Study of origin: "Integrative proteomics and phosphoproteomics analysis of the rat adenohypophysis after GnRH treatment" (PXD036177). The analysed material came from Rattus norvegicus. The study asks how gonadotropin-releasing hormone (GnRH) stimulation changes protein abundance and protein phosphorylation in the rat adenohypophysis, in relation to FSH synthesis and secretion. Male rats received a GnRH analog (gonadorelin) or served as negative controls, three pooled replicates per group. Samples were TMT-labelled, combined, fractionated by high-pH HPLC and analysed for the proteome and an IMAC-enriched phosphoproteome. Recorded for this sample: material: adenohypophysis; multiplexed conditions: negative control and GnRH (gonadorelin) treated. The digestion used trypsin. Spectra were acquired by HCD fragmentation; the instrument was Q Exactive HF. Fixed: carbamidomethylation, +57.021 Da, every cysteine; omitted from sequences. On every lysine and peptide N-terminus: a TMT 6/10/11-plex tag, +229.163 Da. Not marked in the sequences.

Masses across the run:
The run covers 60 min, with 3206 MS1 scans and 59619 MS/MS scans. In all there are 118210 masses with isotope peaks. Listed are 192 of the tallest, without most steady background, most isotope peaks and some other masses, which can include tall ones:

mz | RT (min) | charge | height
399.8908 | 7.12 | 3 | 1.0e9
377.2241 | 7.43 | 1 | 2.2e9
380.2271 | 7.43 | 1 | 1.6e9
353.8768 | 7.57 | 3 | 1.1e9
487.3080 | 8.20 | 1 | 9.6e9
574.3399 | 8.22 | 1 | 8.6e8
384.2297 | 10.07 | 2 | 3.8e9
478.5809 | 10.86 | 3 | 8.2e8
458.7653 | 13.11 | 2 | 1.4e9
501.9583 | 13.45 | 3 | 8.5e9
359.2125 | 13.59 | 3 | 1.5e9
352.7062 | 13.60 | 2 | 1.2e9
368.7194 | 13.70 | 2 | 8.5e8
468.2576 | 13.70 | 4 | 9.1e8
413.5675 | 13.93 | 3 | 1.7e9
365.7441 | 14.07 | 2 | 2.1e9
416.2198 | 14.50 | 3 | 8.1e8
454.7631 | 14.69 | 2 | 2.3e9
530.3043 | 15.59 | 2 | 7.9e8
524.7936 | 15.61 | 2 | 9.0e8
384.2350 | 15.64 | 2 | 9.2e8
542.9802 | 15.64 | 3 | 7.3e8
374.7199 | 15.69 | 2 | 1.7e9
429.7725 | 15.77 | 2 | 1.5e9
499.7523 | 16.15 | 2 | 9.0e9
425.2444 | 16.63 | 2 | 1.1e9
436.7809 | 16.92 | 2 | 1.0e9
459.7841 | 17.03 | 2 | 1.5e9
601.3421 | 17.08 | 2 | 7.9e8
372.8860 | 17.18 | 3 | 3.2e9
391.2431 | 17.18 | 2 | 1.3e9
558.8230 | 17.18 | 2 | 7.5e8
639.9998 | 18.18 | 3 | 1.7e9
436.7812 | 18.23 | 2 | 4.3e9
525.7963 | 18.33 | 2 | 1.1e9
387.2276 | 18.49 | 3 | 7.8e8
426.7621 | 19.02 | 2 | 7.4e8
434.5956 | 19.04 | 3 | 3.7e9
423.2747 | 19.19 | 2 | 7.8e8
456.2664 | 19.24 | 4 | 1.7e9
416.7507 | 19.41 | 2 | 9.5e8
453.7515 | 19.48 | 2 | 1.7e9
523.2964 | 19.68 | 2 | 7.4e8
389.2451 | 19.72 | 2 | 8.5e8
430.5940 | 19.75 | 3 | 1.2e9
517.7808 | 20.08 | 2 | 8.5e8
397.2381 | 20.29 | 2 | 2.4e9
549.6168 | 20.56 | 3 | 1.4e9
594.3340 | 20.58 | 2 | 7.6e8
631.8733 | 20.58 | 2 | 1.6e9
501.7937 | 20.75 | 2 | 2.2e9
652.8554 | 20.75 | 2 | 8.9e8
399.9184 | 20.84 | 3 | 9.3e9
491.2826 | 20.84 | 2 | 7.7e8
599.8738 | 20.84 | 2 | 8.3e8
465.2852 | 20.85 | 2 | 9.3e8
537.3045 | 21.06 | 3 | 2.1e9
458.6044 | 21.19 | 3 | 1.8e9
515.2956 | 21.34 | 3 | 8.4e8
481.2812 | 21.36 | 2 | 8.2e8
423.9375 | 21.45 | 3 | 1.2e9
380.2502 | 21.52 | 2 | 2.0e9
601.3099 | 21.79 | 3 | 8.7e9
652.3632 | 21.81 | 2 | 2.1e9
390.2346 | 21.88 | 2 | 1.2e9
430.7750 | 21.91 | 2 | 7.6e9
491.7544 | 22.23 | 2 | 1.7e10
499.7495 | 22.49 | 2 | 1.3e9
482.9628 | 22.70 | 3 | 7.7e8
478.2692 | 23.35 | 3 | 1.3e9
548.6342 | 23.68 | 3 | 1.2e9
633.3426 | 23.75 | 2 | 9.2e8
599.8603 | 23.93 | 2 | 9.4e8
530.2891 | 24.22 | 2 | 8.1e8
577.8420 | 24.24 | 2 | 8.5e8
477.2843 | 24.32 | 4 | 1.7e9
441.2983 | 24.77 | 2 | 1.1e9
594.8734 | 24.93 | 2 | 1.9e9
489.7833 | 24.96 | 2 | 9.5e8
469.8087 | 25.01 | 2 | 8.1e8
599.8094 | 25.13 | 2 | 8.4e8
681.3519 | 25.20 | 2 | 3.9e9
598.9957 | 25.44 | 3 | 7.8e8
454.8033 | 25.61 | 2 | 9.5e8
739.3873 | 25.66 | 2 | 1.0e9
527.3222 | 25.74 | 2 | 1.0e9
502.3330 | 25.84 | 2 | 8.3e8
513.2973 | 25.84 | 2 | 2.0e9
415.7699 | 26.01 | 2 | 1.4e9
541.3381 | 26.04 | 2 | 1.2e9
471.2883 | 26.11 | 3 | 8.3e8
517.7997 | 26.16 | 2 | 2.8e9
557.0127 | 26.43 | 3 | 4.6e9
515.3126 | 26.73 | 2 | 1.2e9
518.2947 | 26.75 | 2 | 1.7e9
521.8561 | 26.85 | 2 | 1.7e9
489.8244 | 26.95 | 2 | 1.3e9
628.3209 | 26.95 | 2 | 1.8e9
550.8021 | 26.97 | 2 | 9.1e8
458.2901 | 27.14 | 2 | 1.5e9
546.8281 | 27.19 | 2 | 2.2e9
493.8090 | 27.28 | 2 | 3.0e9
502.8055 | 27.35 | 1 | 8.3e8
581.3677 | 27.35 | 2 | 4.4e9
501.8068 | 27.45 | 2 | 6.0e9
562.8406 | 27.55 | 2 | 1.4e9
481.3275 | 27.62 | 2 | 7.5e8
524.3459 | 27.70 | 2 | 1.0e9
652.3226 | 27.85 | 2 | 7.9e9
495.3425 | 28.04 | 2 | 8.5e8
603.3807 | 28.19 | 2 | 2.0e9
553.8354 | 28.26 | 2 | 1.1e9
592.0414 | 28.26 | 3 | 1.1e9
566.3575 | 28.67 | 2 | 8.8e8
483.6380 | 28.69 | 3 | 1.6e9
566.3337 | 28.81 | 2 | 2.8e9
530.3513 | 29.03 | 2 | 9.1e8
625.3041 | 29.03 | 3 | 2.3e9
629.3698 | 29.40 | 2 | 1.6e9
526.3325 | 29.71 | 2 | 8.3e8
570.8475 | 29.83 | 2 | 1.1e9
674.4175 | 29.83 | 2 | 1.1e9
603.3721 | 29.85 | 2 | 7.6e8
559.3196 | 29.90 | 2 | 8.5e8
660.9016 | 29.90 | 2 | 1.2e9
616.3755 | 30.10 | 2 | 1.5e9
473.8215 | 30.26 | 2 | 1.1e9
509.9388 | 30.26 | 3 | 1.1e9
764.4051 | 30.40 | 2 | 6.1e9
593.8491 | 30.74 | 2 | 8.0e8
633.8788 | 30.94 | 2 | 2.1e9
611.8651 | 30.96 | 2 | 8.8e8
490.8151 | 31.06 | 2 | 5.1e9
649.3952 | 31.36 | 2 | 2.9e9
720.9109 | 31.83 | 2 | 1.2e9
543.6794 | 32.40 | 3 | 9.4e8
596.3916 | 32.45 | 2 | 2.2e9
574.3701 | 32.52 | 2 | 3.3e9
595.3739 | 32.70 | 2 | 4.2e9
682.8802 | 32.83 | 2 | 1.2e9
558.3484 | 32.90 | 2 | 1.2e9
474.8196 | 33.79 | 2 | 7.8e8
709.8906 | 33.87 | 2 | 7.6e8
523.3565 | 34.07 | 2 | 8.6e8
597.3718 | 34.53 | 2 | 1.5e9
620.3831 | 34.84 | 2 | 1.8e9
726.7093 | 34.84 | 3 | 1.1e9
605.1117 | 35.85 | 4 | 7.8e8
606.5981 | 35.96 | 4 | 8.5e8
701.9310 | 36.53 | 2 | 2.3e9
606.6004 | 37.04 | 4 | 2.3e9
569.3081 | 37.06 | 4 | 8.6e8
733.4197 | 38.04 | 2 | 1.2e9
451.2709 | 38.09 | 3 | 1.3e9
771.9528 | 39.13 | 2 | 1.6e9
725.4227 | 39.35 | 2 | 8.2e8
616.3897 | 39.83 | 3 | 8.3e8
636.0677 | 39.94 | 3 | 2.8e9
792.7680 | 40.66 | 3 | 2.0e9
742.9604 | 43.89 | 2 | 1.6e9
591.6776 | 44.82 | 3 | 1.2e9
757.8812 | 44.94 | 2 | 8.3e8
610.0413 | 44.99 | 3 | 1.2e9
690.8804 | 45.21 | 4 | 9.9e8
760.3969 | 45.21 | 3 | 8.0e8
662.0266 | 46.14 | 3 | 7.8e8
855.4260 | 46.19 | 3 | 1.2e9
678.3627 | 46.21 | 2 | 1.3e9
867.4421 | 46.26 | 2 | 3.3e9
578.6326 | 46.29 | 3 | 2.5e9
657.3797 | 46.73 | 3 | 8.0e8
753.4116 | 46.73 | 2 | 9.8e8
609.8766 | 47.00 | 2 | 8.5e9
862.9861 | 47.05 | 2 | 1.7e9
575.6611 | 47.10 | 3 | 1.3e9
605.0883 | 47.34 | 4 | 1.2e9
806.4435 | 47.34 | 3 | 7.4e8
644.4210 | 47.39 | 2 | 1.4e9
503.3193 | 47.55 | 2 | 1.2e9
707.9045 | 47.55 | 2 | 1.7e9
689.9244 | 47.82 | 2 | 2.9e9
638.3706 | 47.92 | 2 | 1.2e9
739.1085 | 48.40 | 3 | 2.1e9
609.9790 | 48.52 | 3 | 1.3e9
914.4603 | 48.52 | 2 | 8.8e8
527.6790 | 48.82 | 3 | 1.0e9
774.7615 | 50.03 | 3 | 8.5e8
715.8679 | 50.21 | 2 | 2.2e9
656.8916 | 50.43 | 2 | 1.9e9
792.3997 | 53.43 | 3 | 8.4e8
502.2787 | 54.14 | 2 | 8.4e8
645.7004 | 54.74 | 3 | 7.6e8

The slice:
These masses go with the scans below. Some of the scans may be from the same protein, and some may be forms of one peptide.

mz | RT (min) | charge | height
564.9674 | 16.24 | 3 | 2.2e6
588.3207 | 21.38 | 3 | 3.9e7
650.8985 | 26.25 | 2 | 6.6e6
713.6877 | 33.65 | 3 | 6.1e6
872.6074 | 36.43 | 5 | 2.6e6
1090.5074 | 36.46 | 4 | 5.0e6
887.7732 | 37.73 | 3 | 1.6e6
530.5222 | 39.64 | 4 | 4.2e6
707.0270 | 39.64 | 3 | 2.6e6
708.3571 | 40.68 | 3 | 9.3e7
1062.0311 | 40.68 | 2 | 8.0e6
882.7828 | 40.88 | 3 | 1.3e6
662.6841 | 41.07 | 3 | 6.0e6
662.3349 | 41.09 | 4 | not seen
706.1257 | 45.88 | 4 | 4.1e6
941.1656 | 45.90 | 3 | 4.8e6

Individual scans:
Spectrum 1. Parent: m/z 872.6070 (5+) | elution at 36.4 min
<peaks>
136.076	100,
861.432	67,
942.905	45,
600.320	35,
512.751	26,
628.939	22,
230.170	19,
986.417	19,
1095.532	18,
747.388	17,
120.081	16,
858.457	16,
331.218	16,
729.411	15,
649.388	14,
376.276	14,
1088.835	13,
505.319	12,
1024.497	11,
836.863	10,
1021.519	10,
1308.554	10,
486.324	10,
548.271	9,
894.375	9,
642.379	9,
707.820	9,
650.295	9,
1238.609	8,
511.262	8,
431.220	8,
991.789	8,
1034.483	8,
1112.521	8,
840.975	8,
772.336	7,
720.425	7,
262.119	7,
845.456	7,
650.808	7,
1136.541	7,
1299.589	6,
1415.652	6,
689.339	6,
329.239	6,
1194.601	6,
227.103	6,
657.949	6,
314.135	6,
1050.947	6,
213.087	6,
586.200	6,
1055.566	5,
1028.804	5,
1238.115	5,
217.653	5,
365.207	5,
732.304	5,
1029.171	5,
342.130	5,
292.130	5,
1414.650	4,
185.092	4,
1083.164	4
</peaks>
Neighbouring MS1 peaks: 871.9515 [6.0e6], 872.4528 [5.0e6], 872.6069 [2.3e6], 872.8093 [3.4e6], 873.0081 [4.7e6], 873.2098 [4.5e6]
Peptide: TPGDFNYAYQKPESTTESPDEEDYDYESHEK
Reliability: confident
Next best: none close
From: Microtubule-associated protein 1B (Map1b, P15205)
Ion assignments: 376.276 y(1), 505.319 y(2), 642.379 y(3), 729.411 y(4), 365.207 y(4) 2+, 858.457 y(5), 1021.519 y(6), 511.262 y(6) 2+, 1136.541 y(7), 1414.650 y(9), 707.820 y(9) 2+, 772.336 y(10) 2+, 836.863 y(11) 2+, 894.375 y(12) 2+, 942.905 y(13) 2+, 628.939 y(13) 3+, 986.417 y(14) 2+, 657.949 y(14) 3+, 1050.947 y(15) 2+, 1308.554 y(20) 2+, 991.789 y(21) 3+, 1034.483 y(22) 3+, 1088.835 y(23) 3+, 1112.521 y(24) 3+, 331.218 b(1), 600.320 b(4), 747.388 b(5), 861.432 b(6), 1024.497 b(7), 1095.532 b(8), 1194.601 b(17) 2+, 1238.115 b(18) 2+, 185.092 SP internal, 213.087 PD internal, 227.103 PE internal, 262.119 FN internal, 292.130 YQ internal, 314.135 PES internal, 342.130 PDE internal, 486.324 QK internal, 586.200 PDEED internal, 649.388 YQK internal, 720.425 AYQK internal, 120.081 Imm-F, 136.076 Imm-Y, 230.170 cleaved tag, 1238.609 b(18) 2+ M+1, 1415.652 y(9) M+1

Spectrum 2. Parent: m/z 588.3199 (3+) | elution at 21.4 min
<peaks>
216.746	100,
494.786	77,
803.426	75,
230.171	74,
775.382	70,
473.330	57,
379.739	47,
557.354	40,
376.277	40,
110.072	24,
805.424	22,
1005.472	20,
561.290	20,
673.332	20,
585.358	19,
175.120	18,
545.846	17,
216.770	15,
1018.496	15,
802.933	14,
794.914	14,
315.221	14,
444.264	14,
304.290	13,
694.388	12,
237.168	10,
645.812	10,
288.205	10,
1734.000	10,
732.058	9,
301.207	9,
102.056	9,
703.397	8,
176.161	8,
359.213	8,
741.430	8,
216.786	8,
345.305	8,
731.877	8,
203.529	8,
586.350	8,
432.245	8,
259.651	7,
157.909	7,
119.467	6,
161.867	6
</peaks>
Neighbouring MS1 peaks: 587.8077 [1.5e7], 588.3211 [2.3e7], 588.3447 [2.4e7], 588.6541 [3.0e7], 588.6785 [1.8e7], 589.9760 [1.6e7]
Peptide: AMEVDTEERPK
Reliability: confident
Next best: none close
From: Nucleolar protein 16 (Nop16, Q1RP77)
Ion assignments: 376.277 y(1), 473.330 y(2), 237.168 y(2) 2+, 315.221 y(3) 2+, 379.739 y(4) 2+, 444.264 y(5) 2+, 494.786 y(6) 2+, 731.877 y(10) 2+, 301.207 b(1), 432.245 b(2), 561.290 b(3), 775.382 b(5), 1005.472 b(7), 645.812 b(9) 2+, 102.056 Imm-E, 230.171 cleaved tag

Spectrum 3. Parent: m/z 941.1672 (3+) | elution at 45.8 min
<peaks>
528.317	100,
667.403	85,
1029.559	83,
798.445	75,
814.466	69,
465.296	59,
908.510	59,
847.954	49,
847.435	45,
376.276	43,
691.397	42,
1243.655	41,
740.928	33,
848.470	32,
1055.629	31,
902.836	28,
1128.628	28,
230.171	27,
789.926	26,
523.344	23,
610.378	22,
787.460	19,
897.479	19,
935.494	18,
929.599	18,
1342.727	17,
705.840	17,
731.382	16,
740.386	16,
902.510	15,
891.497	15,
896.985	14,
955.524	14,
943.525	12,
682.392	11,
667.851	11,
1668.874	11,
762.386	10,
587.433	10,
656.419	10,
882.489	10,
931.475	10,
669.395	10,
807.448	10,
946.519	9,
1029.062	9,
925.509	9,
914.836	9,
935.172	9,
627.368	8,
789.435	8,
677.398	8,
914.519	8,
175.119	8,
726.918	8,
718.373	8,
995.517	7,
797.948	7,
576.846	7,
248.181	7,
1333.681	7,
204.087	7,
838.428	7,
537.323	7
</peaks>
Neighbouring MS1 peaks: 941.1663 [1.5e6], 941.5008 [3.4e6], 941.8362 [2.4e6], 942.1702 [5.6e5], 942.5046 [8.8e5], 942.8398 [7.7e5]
Peptide: KLGGDGS(ph)PTQVDVSQFGSFK
Reliability: confident
Next best: none close
From: Microtubule-associated protein 1B (Map1b, P15205)
Ion assignments: 376.276 y(1), 523.344 y(2), 610.378 y(3), 667.403 y(4), 814.466 y(5), 1029.559 y(7), 1128.628 y(8), 1243.655 y(9), 1342.727 y(10), 1668.874 y(13), 587.433 b(1), 465.296 b(5) 2+, 740.386 b(10) 2+, 789.926 b(11) 2+, 847.435 b(12) 2+, 925.509 y(6)-NH3, 1055.629 b(7)-H3PO4, 528.317 b(7)-H3PO4 2+, 576.846 b(8)-H3PO4 2+, 1333.681 b(9)-H2O, 627.368 b(9)-H3PO4 2+, 667.851 b(9)-NH3 2+, 691.397 b(10)-H3PO4 2+, 731.382 b(10)-H2O 2+, 740.928 b(11)-H3PO4 2+, 798.445 b(12)-H3PO4 2+, 838.428 b(12)-H2O 2+, 891.497 b(14)-H3PO4 2+, 931.475 b(14)-H2O 2+, 955.524 b(15)-H3PO4 2+, 995.517 b(15)-H2O 2+, 1029.062 b(16)-H3PO4 2+, 908.510 p-H3PO4 3+, 935.172 p-H2O 3+, 935.494 p-NH3 3+, 230.171 cleaved tag

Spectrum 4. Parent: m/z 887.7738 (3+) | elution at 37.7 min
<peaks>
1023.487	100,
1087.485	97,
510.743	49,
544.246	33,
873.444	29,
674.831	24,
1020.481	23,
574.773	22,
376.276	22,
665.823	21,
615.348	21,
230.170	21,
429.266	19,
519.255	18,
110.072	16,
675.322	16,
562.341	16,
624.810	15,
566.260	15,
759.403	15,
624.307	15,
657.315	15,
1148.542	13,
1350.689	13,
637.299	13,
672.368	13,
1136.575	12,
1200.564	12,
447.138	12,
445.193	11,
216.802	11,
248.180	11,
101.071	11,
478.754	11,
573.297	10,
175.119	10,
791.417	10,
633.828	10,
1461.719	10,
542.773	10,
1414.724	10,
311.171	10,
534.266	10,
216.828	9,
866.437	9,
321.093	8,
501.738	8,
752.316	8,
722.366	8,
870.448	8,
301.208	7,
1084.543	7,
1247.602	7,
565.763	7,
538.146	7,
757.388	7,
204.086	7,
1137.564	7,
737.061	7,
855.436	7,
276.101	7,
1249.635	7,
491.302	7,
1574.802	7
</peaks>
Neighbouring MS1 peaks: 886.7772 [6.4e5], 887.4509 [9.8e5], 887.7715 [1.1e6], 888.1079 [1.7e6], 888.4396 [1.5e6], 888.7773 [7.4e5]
Peptide: AQWGSNM(ox)QVTLIPTHDSEVM(ox)R
Reliability: confident
Next best: none close
From: Microtubule-associated protein 1B (Map1b, P15205)
Ion assignments: 175.119 y(1), 637.299 y(5), 752.316 y(6), 445.193 y(7) 2+, 1087.485 y(9), 544.246 y(9) 2+, 1200.564 y(10), 1414.724 y(12), 757.388 y(13) 2+, 301.208 b(1), 429.266 b(2), 615.348 b(3), 672.368 b(4), 759.403 b(5), 873.444 b(6), 1020.481 b(7), 1148.542 b(8), 1247.602 b(9), 1461.719 b(11), 1574.802 b(12), 573.297 y(5)-CH4SO, 1023.487 y(9)-CH4SO, 1136.575 y(10)-CH4SO, 855.436 b(6)-H2O, 1084.543 b(8)-CH4SO, 866.437 p-CH4SO 3+, 101.071 Imm-Q, 110.072 Imm-H, 230.170 cleaved tag

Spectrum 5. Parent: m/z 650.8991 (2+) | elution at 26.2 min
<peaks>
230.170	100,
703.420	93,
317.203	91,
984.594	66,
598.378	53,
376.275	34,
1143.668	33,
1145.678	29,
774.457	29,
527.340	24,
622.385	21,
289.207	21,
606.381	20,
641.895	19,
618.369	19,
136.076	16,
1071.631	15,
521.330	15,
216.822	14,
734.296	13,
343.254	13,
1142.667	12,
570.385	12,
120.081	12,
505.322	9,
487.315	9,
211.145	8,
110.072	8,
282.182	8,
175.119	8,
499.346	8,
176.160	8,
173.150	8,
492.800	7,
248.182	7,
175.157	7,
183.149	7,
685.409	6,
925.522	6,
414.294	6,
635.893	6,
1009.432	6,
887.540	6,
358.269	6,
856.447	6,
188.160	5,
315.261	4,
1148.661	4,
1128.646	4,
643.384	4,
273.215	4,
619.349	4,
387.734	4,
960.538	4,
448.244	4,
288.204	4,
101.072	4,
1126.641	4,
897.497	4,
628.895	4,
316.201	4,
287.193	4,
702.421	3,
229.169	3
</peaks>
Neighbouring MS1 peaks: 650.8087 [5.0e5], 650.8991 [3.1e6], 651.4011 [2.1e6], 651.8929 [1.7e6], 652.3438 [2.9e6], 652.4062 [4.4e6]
Peptide: SPLAPTEK
Reliability: confident
Next best: none close
From: Lysophosphatidylglycerol acyltransferase 1 (Lpgat1, F1LTX8)
Ion assignments: 376.275 y(1), 505.322 y(2), 703.420 y(4), 774.457 y(5), 387.734 y(5) 2+, 887.540 y(6), 984.594 y(7), 492.800 y(7) 2+, 317.203 b(1), 527.340 b(3), 598.378 b(4), 925.522 b(7), 358.269 y(1)-H2O, 685.409 y(4)-H2O, 289.207 a(1), 499.346 a(3), 570.385 a(4), 641.895 p-H2O 2+, 183.149 PL-CO internal, 211.145 PL internal, 282.182 PLA internal, 230.170 cleaved tag

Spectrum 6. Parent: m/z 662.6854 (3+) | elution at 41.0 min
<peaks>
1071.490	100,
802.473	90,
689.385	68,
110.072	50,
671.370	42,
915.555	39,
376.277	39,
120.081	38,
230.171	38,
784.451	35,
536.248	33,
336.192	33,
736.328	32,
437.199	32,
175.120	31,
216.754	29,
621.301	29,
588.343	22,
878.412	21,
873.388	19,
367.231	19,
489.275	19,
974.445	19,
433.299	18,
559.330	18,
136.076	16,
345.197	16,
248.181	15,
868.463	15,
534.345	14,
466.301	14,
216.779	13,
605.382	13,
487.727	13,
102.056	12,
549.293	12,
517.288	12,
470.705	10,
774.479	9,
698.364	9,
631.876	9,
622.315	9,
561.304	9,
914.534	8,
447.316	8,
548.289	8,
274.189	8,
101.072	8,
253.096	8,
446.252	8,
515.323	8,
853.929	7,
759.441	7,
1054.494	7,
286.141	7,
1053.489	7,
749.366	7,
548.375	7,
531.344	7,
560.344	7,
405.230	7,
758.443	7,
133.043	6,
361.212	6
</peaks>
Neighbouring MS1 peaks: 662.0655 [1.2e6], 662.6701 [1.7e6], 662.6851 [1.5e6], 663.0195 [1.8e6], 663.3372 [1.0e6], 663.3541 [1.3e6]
Peptide: MQVTLIPTHDSEVMR
Reliability: confident
Next best: none close
From: Microtubule-associated protein 1B (Map1b, P15205)
Ion assignments: 175.120 y(1), 405.230 y(3), 621.301 y(5), 736.328 y(6), 873.388 y(7), 437.199 y(7) 2+, 974.445 y(8), 487.727 y(8) 2+, 1071.490 y(9), 536.248 y(9) 2+, 361.212 b(1), 489.275 b(2), 588.343 b(3), 689.385 b(4), 802.473 b(5), 915.555 b(6), 1053.489 y(9)-H2O, 671.370 b(4)-H2O, 784.451 b(5)-H2O, 560.344 a(3), 774.479 a(5), 253.096 HD internal, 101.072 Imm-Q, 102.056 Imm-E, 110.072 Imm-H, 230.171 cleaved tag, 1054.494 y(9)-H2O M+1

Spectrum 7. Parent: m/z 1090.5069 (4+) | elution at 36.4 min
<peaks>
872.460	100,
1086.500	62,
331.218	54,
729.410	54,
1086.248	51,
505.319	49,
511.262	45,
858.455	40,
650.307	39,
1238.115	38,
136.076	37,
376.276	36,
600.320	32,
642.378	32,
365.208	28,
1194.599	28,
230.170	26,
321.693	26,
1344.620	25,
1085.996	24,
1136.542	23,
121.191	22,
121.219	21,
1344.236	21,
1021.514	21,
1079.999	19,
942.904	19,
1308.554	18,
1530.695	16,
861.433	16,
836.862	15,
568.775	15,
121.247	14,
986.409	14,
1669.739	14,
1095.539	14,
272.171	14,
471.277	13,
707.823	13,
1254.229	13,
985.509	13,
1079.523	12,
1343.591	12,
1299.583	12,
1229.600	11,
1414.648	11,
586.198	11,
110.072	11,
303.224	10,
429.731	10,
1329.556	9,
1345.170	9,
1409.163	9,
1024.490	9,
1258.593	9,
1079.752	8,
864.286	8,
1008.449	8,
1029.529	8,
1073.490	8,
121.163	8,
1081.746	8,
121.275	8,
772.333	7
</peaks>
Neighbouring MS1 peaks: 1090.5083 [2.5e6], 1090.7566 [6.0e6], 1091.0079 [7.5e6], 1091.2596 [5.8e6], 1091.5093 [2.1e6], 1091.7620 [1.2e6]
The same neutral mass as scan 1, at another charge and at about the same time. Shared peaks include scan 1's y(7), y(9), y(9) 2+, y(10) 2+, y(11) 2+, y(13) 2+, y(14) 2+ and y(20) 2+.
Peptide: TPGDFNYAYQKPESTTESPDEEDYDYESHEK
Reliability: confident
Next best: none close
From: Microtubule-associated protein 1B (Map1b, P15205)
Ion assignments: 376.276 y(1), 505.319 y(2), 642.378 y(3), 321.693 y(3) 2+, 729.410 y(4), 365.208 y(4) 2+, 858.455 y(5), 429.731 y(5) 2+, 1021.514 y(6), 511.262 y(6) 2+, 1136.542 y(7), 568.775 y(7) 2+, 650.307 y(8) 2+, 1414.648 y(9), 707.823 y(9) 2+, 772.333 y(10) 2+, 836.862 y(11) 2+, 942.904 y(13) 2+, 986.409 y(14) 2+, 1308.554 y(20) 2+, 1343.591 y(30) 3+, 331.218 b(1), 600.320 b(4), 861.433 b(6), 1024.490 b(7), 1095.539 b(8), 1258.593 b(9), 872.460 b(11) 2+, 985.509 b(13) 2+, 1194.599 b(17) 2+, 1238.115 b(18) 2+, 1530.695 b(23) 2+, 1669.739 b(25) 2+, 1229.600 b(18)-NH3 2+, 303.224 a(1), 1085.996 p-H2O 4+, 1086.248 p-NH3 4+, 586.198 PDEED internal, 110.072 Imm-H, 136.076 Imm-Y, 230.170 cleaved tag, 1086.500 p-NH3 4+ M+1

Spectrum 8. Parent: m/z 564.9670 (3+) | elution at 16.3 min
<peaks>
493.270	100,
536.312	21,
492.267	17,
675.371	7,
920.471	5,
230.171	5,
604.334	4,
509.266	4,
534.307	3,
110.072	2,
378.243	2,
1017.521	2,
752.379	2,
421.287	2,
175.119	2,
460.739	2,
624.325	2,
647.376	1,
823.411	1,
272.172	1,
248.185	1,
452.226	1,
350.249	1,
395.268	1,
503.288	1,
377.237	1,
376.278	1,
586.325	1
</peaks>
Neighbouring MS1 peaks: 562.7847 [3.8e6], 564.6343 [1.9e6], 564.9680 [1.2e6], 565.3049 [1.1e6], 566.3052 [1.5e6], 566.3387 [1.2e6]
Peptide: LCTAPPAQSQHPR as its M+1 isotope
Reliability: confident
Next best: none close
From: GTP-binding protein (Rem1, A6KHP5)
Ion assignments: 175.119 y(1), 272.172 y(2), 624.325 y(5), 752.379 y(6), 823.411 y(7), 920.471 y(8), 460.739 y(8) 2+, 1017.521 y(9), 509.266 y(9) 2+, 503.288 b(2), 604.334 b(3), 675.371 b(4), 452.226 y(8)-NH3 2+, 586.325 b(3)-H2O, 647.376 a(4), 110.072 Imm-H, 230.171 cleaved tag

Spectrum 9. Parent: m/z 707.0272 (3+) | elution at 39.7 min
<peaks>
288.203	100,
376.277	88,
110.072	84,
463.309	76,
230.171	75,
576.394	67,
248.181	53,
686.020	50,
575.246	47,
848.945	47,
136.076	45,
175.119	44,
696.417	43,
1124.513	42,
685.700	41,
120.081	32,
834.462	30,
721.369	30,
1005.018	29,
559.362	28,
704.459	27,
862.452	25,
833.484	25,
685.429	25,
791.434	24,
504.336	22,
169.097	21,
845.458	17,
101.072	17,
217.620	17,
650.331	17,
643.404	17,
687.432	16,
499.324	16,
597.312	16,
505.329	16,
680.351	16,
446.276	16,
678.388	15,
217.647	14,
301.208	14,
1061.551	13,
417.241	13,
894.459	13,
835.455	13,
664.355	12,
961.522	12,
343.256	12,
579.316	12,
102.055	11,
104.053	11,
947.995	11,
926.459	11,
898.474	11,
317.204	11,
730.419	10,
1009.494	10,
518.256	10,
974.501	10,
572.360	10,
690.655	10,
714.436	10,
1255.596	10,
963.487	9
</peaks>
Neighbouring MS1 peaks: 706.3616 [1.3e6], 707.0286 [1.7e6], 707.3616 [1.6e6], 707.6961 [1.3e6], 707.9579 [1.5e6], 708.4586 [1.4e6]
Peptide: SSM(ox)LFDTMQHHLALSR
Reliability: confident
Next best: none close
From: Microtubule-associated protein 1B (Map1b, P15205)
Ion assignments: 175.119 y(1), 446.276 y(4), 559.362 y(5), 696.417 y(6), 833.484 y(7), 417.241 y(7) 2+, 961.522 y(8), 597.312 y(10) 2+, 317.204 b(1), 664.355 b(4), 926.459 b(6), 862.452 b(6)-CH4SO, 1009.494 b(7)-H2O, 685.700 p-CH4SO 3+, 101.072 Imm-Q, 104.053 Imm-M, 110.072 Imm-H, 120.081 Imm-F, 230.171 cleaved tag
Likely interfering peptide: LQTASDESYKDPTNIQLSK (4+), giving 376.277 y(1), 463.309 y(2), 572.360 b(3), 576.394 y(3), 643.404 b(4), 845.458 b(6), 974.501 b(7)

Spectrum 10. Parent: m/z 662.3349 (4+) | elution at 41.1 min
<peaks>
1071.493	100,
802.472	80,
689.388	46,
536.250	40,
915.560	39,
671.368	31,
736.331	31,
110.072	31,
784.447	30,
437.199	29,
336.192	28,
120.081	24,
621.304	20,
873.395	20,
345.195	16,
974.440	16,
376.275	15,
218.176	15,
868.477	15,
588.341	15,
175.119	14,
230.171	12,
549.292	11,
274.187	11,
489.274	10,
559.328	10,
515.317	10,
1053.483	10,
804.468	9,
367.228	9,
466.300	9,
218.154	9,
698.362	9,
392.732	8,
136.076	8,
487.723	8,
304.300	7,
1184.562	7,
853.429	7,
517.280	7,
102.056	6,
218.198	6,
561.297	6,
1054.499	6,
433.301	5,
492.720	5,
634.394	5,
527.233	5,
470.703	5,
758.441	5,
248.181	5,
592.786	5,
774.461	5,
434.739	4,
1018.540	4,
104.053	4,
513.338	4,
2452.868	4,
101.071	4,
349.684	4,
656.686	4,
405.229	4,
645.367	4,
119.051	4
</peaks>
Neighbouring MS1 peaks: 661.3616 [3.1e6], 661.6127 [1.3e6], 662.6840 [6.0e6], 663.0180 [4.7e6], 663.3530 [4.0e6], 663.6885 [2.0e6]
Peptide: AQWGSNM(ox)QVTLIPTHDSEVMR as its M+1 isotope
Reliability: likely
Next best: AQW(ox)GSNMQVTLIPTHDSEVMR as its M+1 isotope (unlikely)
From: Microtubule-associated protein 1B (Map1b, P15205)
Ion assignments, taking the likeliest candidate: 175.119 y(1), 405.229 y(3), 621.304 y(5), 736.331 y(6), 873.395 y(7), 437.199 y(7) 2+, 974.440 y(8), 487.723 y(8) 2+, 1071.493 y(9), 536.250 y(9) 2+, 592.786 y(10) 2+, 1053.483 y(9)-H2O, 101.071 Imm-Q, 102.056 Imm-E, 104.053 Imm-M, 110.072 Imm-H, 230.171 cleaved tag

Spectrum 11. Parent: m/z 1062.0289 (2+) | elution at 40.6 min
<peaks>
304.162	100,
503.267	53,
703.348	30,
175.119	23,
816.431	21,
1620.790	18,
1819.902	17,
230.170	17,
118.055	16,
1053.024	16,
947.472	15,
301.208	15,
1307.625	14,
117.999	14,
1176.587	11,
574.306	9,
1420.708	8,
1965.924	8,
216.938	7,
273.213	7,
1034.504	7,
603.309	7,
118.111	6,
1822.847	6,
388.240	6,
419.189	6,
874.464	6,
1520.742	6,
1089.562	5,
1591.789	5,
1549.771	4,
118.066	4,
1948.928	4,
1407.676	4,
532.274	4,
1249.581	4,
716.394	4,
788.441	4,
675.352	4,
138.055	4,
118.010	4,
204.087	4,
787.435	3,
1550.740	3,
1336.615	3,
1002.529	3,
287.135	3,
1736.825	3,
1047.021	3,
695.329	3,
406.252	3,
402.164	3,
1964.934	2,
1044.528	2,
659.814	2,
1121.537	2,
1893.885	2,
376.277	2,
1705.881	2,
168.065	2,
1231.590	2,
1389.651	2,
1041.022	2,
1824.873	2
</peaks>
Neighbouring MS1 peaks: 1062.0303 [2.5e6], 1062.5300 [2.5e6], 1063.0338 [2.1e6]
Peptide: ASDAEIMSSQSALALDER
Reliability: confident
Next best: none close
From: Microtubule-associated protein 1B (Map1b, P15205)
Ion assignments: 175.119 y(1), 304.162 y(2), 419.189 y(3), 532.274 y(4), 603.309 y(5), 716.394 y(6), 787.435 y(7), 874.464 y(8), 1002.529 y(9), 1089.562 y(10), 1176.587 y(11), 1307.625 y(12), 1420.708 y(13), 1549.771 y(14), 1620.790 y(15), 1822.847 y(17), 301.208 b(1), 388.240 b(2), 503.267 b(3), 574.306 b(4), 703.348 b(5), 816.431 b(6), 947.472 b(7), 1034.504 b(8), 1121.537 b(9), 1249.581 b(10), 1336.615 b(11), 1407.676 b(12), 1520.742 b(13), 1591.789 b(14), 1819.902 b(16), 1948.928 b(17), 287.135 y(2)-NH3, 402.164 y(3)-NH3, 1231.590 b(10)-H2O, 1389.651 b(12)-H2O, 273.213 a(1), 675.352 a(5), 788.441 a(6), 1053.024 p-H2O 2+, 230.170 cleaved tag

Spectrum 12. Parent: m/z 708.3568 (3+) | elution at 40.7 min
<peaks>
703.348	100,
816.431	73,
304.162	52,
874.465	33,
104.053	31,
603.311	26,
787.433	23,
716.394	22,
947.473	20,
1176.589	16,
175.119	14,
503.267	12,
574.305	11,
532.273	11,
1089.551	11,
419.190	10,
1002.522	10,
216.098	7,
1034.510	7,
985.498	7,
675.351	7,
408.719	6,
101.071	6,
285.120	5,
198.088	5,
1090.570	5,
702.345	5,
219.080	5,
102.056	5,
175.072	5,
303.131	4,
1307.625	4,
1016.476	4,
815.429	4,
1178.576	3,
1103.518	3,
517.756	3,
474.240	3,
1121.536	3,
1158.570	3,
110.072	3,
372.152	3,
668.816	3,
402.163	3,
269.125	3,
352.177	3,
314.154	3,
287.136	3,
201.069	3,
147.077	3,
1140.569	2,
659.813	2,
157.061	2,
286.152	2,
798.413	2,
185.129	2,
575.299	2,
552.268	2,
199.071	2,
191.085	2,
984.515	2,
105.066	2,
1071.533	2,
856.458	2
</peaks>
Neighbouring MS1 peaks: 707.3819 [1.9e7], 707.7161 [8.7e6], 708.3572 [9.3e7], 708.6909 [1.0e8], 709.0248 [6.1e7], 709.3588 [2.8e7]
Same neutral mass as scan 11, at another charge and at about the same time. The peaks in common include that scan's y(5), y(6), y(7), y(8), y(9), y(10), y(11) and y(12).
Peptide: ASDAEIMSSQSALALDER
Reliability: confident
Next best: none close
From: Microtubule-associated protein 1B (Map1b, P15205)
Ion assignments: 175.119 y(1), 304.162 y(2), 419.190 y(3), 532.273 y(4), 603.311 y(5), 716.394 y(6), 787.433 y(7), 874.465 y(8), 1002.522 y(9), 1089.551 y(10), 1176.589 y(11), 1307.625 y(12), 503.267 b(3), 574.305 b(4), 703.348 b(5), 816.431 b(6), 947.473 b(7), 1034.510 b(8), 1121.536 b(9), 286.152 y(2)-H2O, 287.136 y(2)-NH3, 402.163 y(3)-NH3, 856.458 y(8)-H2O, 984.515 y(9)-H2O, 985.498 y(9)-NH3, 1158.570 y(11)-H2O, 1103.518 b(9)-H2O, 675.351 a(5), 147.077 SS-CO internal, 157.061 SS-H2O internal, 175.072 SS internal, 185.129 AL internal, 191.085 MS-CO internal, 198.088 SQ-H2O internal, 201.069 MS-H2O internal, 216.098 SQ internal, 219.080 MS internal, 285.120 SSQ-H2O internal, 303.131 SSQ internal, 101.071 Imm-Q, 102.056 Imm-E, 104.053 Imm-M

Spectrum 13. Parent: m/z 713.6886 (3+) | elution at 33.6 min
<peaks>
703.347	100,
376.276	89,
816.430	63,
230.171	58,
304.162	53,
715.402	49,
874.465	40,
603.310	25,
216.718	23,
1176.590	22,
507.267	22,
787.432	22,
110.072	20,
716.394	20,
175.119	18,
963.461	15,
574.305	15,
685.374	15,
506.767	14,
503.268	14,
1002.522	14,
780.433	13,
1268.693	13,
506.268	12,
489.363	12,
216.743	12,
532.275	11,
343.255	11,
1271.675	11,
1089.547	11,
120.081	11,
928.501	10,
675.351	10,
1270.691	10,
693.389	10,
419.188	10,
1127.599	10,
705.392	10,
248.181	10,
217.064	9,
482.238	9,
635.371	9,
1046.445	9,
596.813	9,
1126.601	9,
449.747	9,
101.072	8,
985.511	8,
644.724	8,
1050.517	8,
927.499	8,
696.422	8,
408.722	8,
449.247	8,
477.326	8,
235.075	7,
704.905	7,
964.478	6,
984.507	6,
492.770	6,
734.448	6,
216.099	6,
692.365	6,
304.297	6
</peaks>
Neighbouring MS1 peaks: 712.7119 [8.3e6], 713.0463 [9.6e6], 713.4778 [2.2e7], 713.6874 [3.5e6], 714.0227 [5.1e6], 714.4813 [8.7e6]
Against scan 12, the neutral mass is about 16.00 Da heavier. Recurring here: scan 12's y(4), y(5), y(6), y(7), y(8), y(9), y(10) and y(11). Moved by the same mass: that scan's b(7) to 963.461.
Peptide: ASDAEIM(ox)SSQSALALDER
Reliability: confident
Next best: none close
From: Microtubule-associated protein 1B (Map1b, P15205)
Ion assignments: 175.119 y(1), 304.162 y(2), 419.188 y(3), 532.275 y(4), 603.310 y(5), 716.394 y(6), 787.432 y(7), 874.465 y(8), 1002.522 y(9), 1089.547 y(10), 1176.590 y(11), 503.268 b(3), 574.305 b(4), 703.347 b(5), 816.430 b(6), 963.461 b(7), 984.507 y(9)-H2O, 675.351 a(5), 216.099 SQ internal, 217.064 M(ox)S-H2O internal, 235.075 M(ox)S internal, 101.072 Imm-Q, 230.171 cleaved tag

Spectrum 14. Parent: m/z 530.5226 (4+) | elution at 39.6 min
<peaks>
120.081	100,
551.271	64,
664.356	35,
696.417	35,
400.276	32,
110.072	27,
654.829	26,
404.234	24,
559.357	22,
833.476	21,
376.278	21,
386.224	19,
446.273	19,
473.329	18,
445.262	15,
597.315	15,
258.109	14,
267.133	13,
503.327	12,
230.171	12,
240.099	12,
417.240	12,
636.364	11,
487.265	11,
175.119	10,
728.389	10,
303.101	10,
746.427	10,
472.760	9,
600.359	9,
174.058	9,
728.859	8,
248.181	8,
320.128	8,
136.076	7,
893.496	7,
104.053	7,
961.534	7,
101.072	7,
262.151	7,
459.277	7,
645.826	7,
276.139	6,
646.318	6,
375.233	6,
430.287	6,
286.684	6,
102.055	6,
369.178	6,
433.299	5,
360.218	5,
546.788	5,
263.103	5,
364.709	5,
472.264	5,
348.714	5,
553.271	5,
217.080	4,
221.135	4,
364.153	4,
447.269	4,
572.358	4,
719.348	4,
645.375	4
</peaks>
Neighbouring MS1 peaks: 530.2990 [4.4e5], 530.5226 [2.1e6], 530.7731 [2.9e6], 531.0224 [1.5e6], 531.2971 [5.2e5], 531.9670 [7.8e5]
The same neutral mass as scan 9, at another charge and at about the same time. The peaks in common include scan 9's y(1), y(4), y(5), y(6), y(7), y(7) 2+, y(8) and y(10) 2+.
Peptide: SSM(ox)LFDTMQHHLALSR
Reliability: confident
Next best: none close
From: Microtubule-associated protein 1B (Map1b, P15205)
Ion assignments: 175.119 y(1), 262.151 y(2), 375.233 y(3), 446.273 y(4), 559.357 y(5), 696.417 y(6), 348.714 y(6) 2+, 833.476 y(7), 417.240 y(7) 2+, 961.534 y(8), 546.788 y(9) 2+, 597.315 y(10) 2+, 654.829 y(11) 2+, 404.234 b(2), 551.271 b(3), 664.356 b(4), 472.264 y(8)-H2O 2+, 472.760 y(8)-NH3 2+, 645.826 y(11)-H2O 2+, 646.318 y(11)-NH3 2+, 386.224 b(2)-H2O, 600.359 b(4)-CH4SO, 636.364 a(4), 217.080 DT internal, 263.103 FD internal, 364.153 FDT internal, 101.072 Imm-Q, 104.053 Imm-M, 110.072 Imm-H, 120.081 Imm-F, 230.171 cleaved tag

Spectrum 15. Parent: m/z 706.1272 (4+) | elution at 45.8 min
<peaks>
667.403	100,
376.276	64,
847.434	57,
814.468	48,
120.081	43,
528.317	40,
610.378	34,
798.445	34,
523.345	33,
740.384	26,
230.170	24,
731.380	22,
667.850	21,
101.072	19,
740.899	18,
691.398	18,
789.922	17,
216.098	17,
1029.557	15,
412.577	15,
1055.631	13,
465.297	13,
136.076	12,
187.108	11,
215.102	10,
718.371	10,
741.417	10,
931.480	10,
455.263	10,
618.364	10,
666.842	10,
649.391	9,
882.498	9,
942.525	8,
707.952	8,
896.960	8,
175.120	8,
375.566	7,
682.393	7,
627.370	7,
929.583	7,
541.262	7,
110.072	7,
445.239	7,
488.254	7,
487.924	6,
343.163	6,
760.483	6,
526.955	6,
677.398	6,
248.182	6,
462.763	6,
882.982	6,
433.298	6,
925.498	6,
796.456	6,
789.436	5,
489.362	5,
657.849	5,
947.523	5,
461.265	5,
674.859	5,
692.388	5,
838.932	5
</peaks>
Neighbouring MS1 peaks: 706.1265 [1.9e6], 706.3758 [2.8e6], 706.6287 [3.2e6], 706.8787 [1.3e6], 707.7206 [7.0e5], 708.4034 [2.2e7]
The same neutral mass as scan 3, at another charge and at about the same time. Recurring here: scan 3's b(11) 2+, b(12) 2+, y(1), y(2), y(3), y(4), y(5) and y(7).
Peptide: KLGGDGS(ph)PTQVDVSQFGSFK
Reliability: confident
Next best: none close
From: Microtubule-associated protein 1B (Map1b, P15205)
Ion assignments: 376.276 y(1), 523.345 y(2), 610.378 y(3), 667.403 y(4), 814.468 y(5), 942.525 y(6), 1029.557 y(7), 929.583 b(5), 465.297 b(5) 2+, 740.384 b(10) 2+, 789.922 b(11) 2+, 847.434 b(12) 2+, 896.960 b(13) 2+, 649.391 y(4)-H2O, 796.456 y(5)-H2O, 925.498 y(6)-NH3, 462.763 y(6)-H2O 2+, 1055.631 b(7)-H3PO4, 528.317 b(7)-H3PO4 2+, 627.370 b(9)-H3PO4 2+, 667.850 b(9)-NH3 2+, 691.398 b(10)-H3PO4 2+, 731.380 b(10)-H2O 2+, 798.445 b(12)-H3PO4 2+, 931.480 b(14)-H2O 2+, 187.108 VS internal, 215.102 VD internal, 216.098 SQ internal, 343.163 QVD internal, 541.262 PTQVD internal, 101.072 Imm-Q, 120.081 Imm-F, 230.170 cleaved tag

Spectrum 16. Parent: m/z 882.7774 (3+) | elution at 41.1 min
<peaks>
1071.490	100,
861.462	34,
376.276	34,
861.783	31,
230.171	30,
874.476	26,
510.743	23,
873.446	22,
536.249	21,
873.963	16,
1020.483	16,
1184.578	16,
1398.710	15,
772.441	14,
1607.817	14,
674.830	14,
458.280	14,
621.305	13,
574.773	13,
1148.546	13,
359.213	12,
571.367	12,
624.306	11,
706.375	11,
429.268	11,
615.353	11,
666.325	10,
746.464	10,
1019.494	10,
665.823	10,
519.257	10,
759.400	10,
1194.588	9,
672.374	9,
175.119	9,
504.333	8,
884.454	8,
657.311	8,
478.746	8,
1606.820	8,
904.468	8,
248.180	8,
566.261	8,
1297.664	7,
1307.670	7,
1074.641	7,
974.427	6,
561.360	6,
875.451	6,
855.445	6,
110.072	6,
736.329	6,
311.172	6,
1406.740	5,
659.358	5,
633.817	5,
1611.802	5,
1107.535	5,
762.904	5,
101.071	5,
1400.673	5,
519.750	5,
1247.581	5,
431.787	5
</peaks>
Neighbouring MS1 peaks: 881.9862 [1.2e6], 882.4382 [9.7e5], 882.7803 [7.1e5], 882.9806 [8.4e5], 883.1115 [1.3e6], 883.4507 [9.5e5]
Peptide: AQWGSNM(ox)QVTLIPTHDSEVMR as its M+1 isotope
Reliability: confident
Next best: none close
From: Microtubule-associated protein 1B (Map1b, P15205)
Ion assignments: 175.119 y(1), 621.305 y(5), 736.329 y(6), 1071.490 y(9), 536.249 y(9) 2+, 1184.578 y(10), 1297.664 y(11), 1398.710 y(12), 429.268 b(2), 615.353 b(3), 672.374 b(4), 759.400 b(5), 873.446 b(6), 1020.483 b(7), 1148.546 b(8), 1607.817 y(14)-H2O, 855.445 b(6)-H2O, 101.071 Imm-Q, 110.072 Imm-H, 230.171 cleaved tag

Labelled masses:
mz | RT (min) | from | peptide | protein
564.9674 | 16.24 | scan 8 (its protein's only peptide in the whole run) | LCTAPPAQSQHPR as its M+1 isotope | Rem1 (rests on one peptide)
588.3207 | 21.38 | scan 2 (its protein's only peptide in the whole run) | AMEVDTEERPK | Nop16 (rests on one peptide)
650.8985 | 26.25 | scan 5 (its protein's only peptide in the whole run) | SPLAPTEK | Lpgat1 (rests on one peptide)
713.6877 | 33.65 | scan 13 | ASDAEIM(ox)SSQSALALDER | Map1b
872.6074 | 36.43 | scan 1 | TPGDFNYAYQKPESTTESPDEEDYDYESHEK | Map1b
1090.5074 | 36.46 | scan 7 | TPGDFNYAYQKPESTTESPDEEDYDYESHEK | Map1b
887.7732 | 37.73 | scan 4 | AQWGSNM(ox)QVTLIPTHDSEVM(ox)R | Map1b
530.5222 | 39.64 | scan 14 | SSM(ox)LFDTMQHHLALSR | Map1b
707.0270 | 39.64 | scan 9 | SSM(ox)LFDTMQHHLALSR | Map1b
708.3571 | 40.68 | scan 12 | ASDAEIMSSQSALALDER | Map1b
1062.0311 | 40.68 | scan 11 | ASDAEIMSSQSALALDER | Map1b
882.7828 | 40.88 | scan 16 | AQWGSNM(ox)QVTLIPTHDSEVMR as its M+1 isotope | Map1b
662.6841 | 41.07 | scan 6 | MQVTLIPTHDSEVMR | Map1b
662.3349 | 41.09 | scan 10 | AQWGSNM(ox)QVTLIPTHDSEVMR as its M+1 isotope (site uncertain) | Map1b
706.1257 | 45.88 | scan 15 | KLGGDGS(ph)PTQVDVSQFGSFK | Map1b
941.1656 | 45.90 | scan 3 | KLGGDGS(ph)PTQVDVSQFGSFK | Map1b

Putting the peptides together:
- Scans 1, 3, 4, 6, 7, 9, 10, 11, 12, 13, 14, 15 and 16: 6 peptides of Microtubule-associated protein 1B (Map1b, P15205). These scans cover residues 1470-1507, 1827-1842, 1857-1887 and 2403-2423 of its 2461 residues.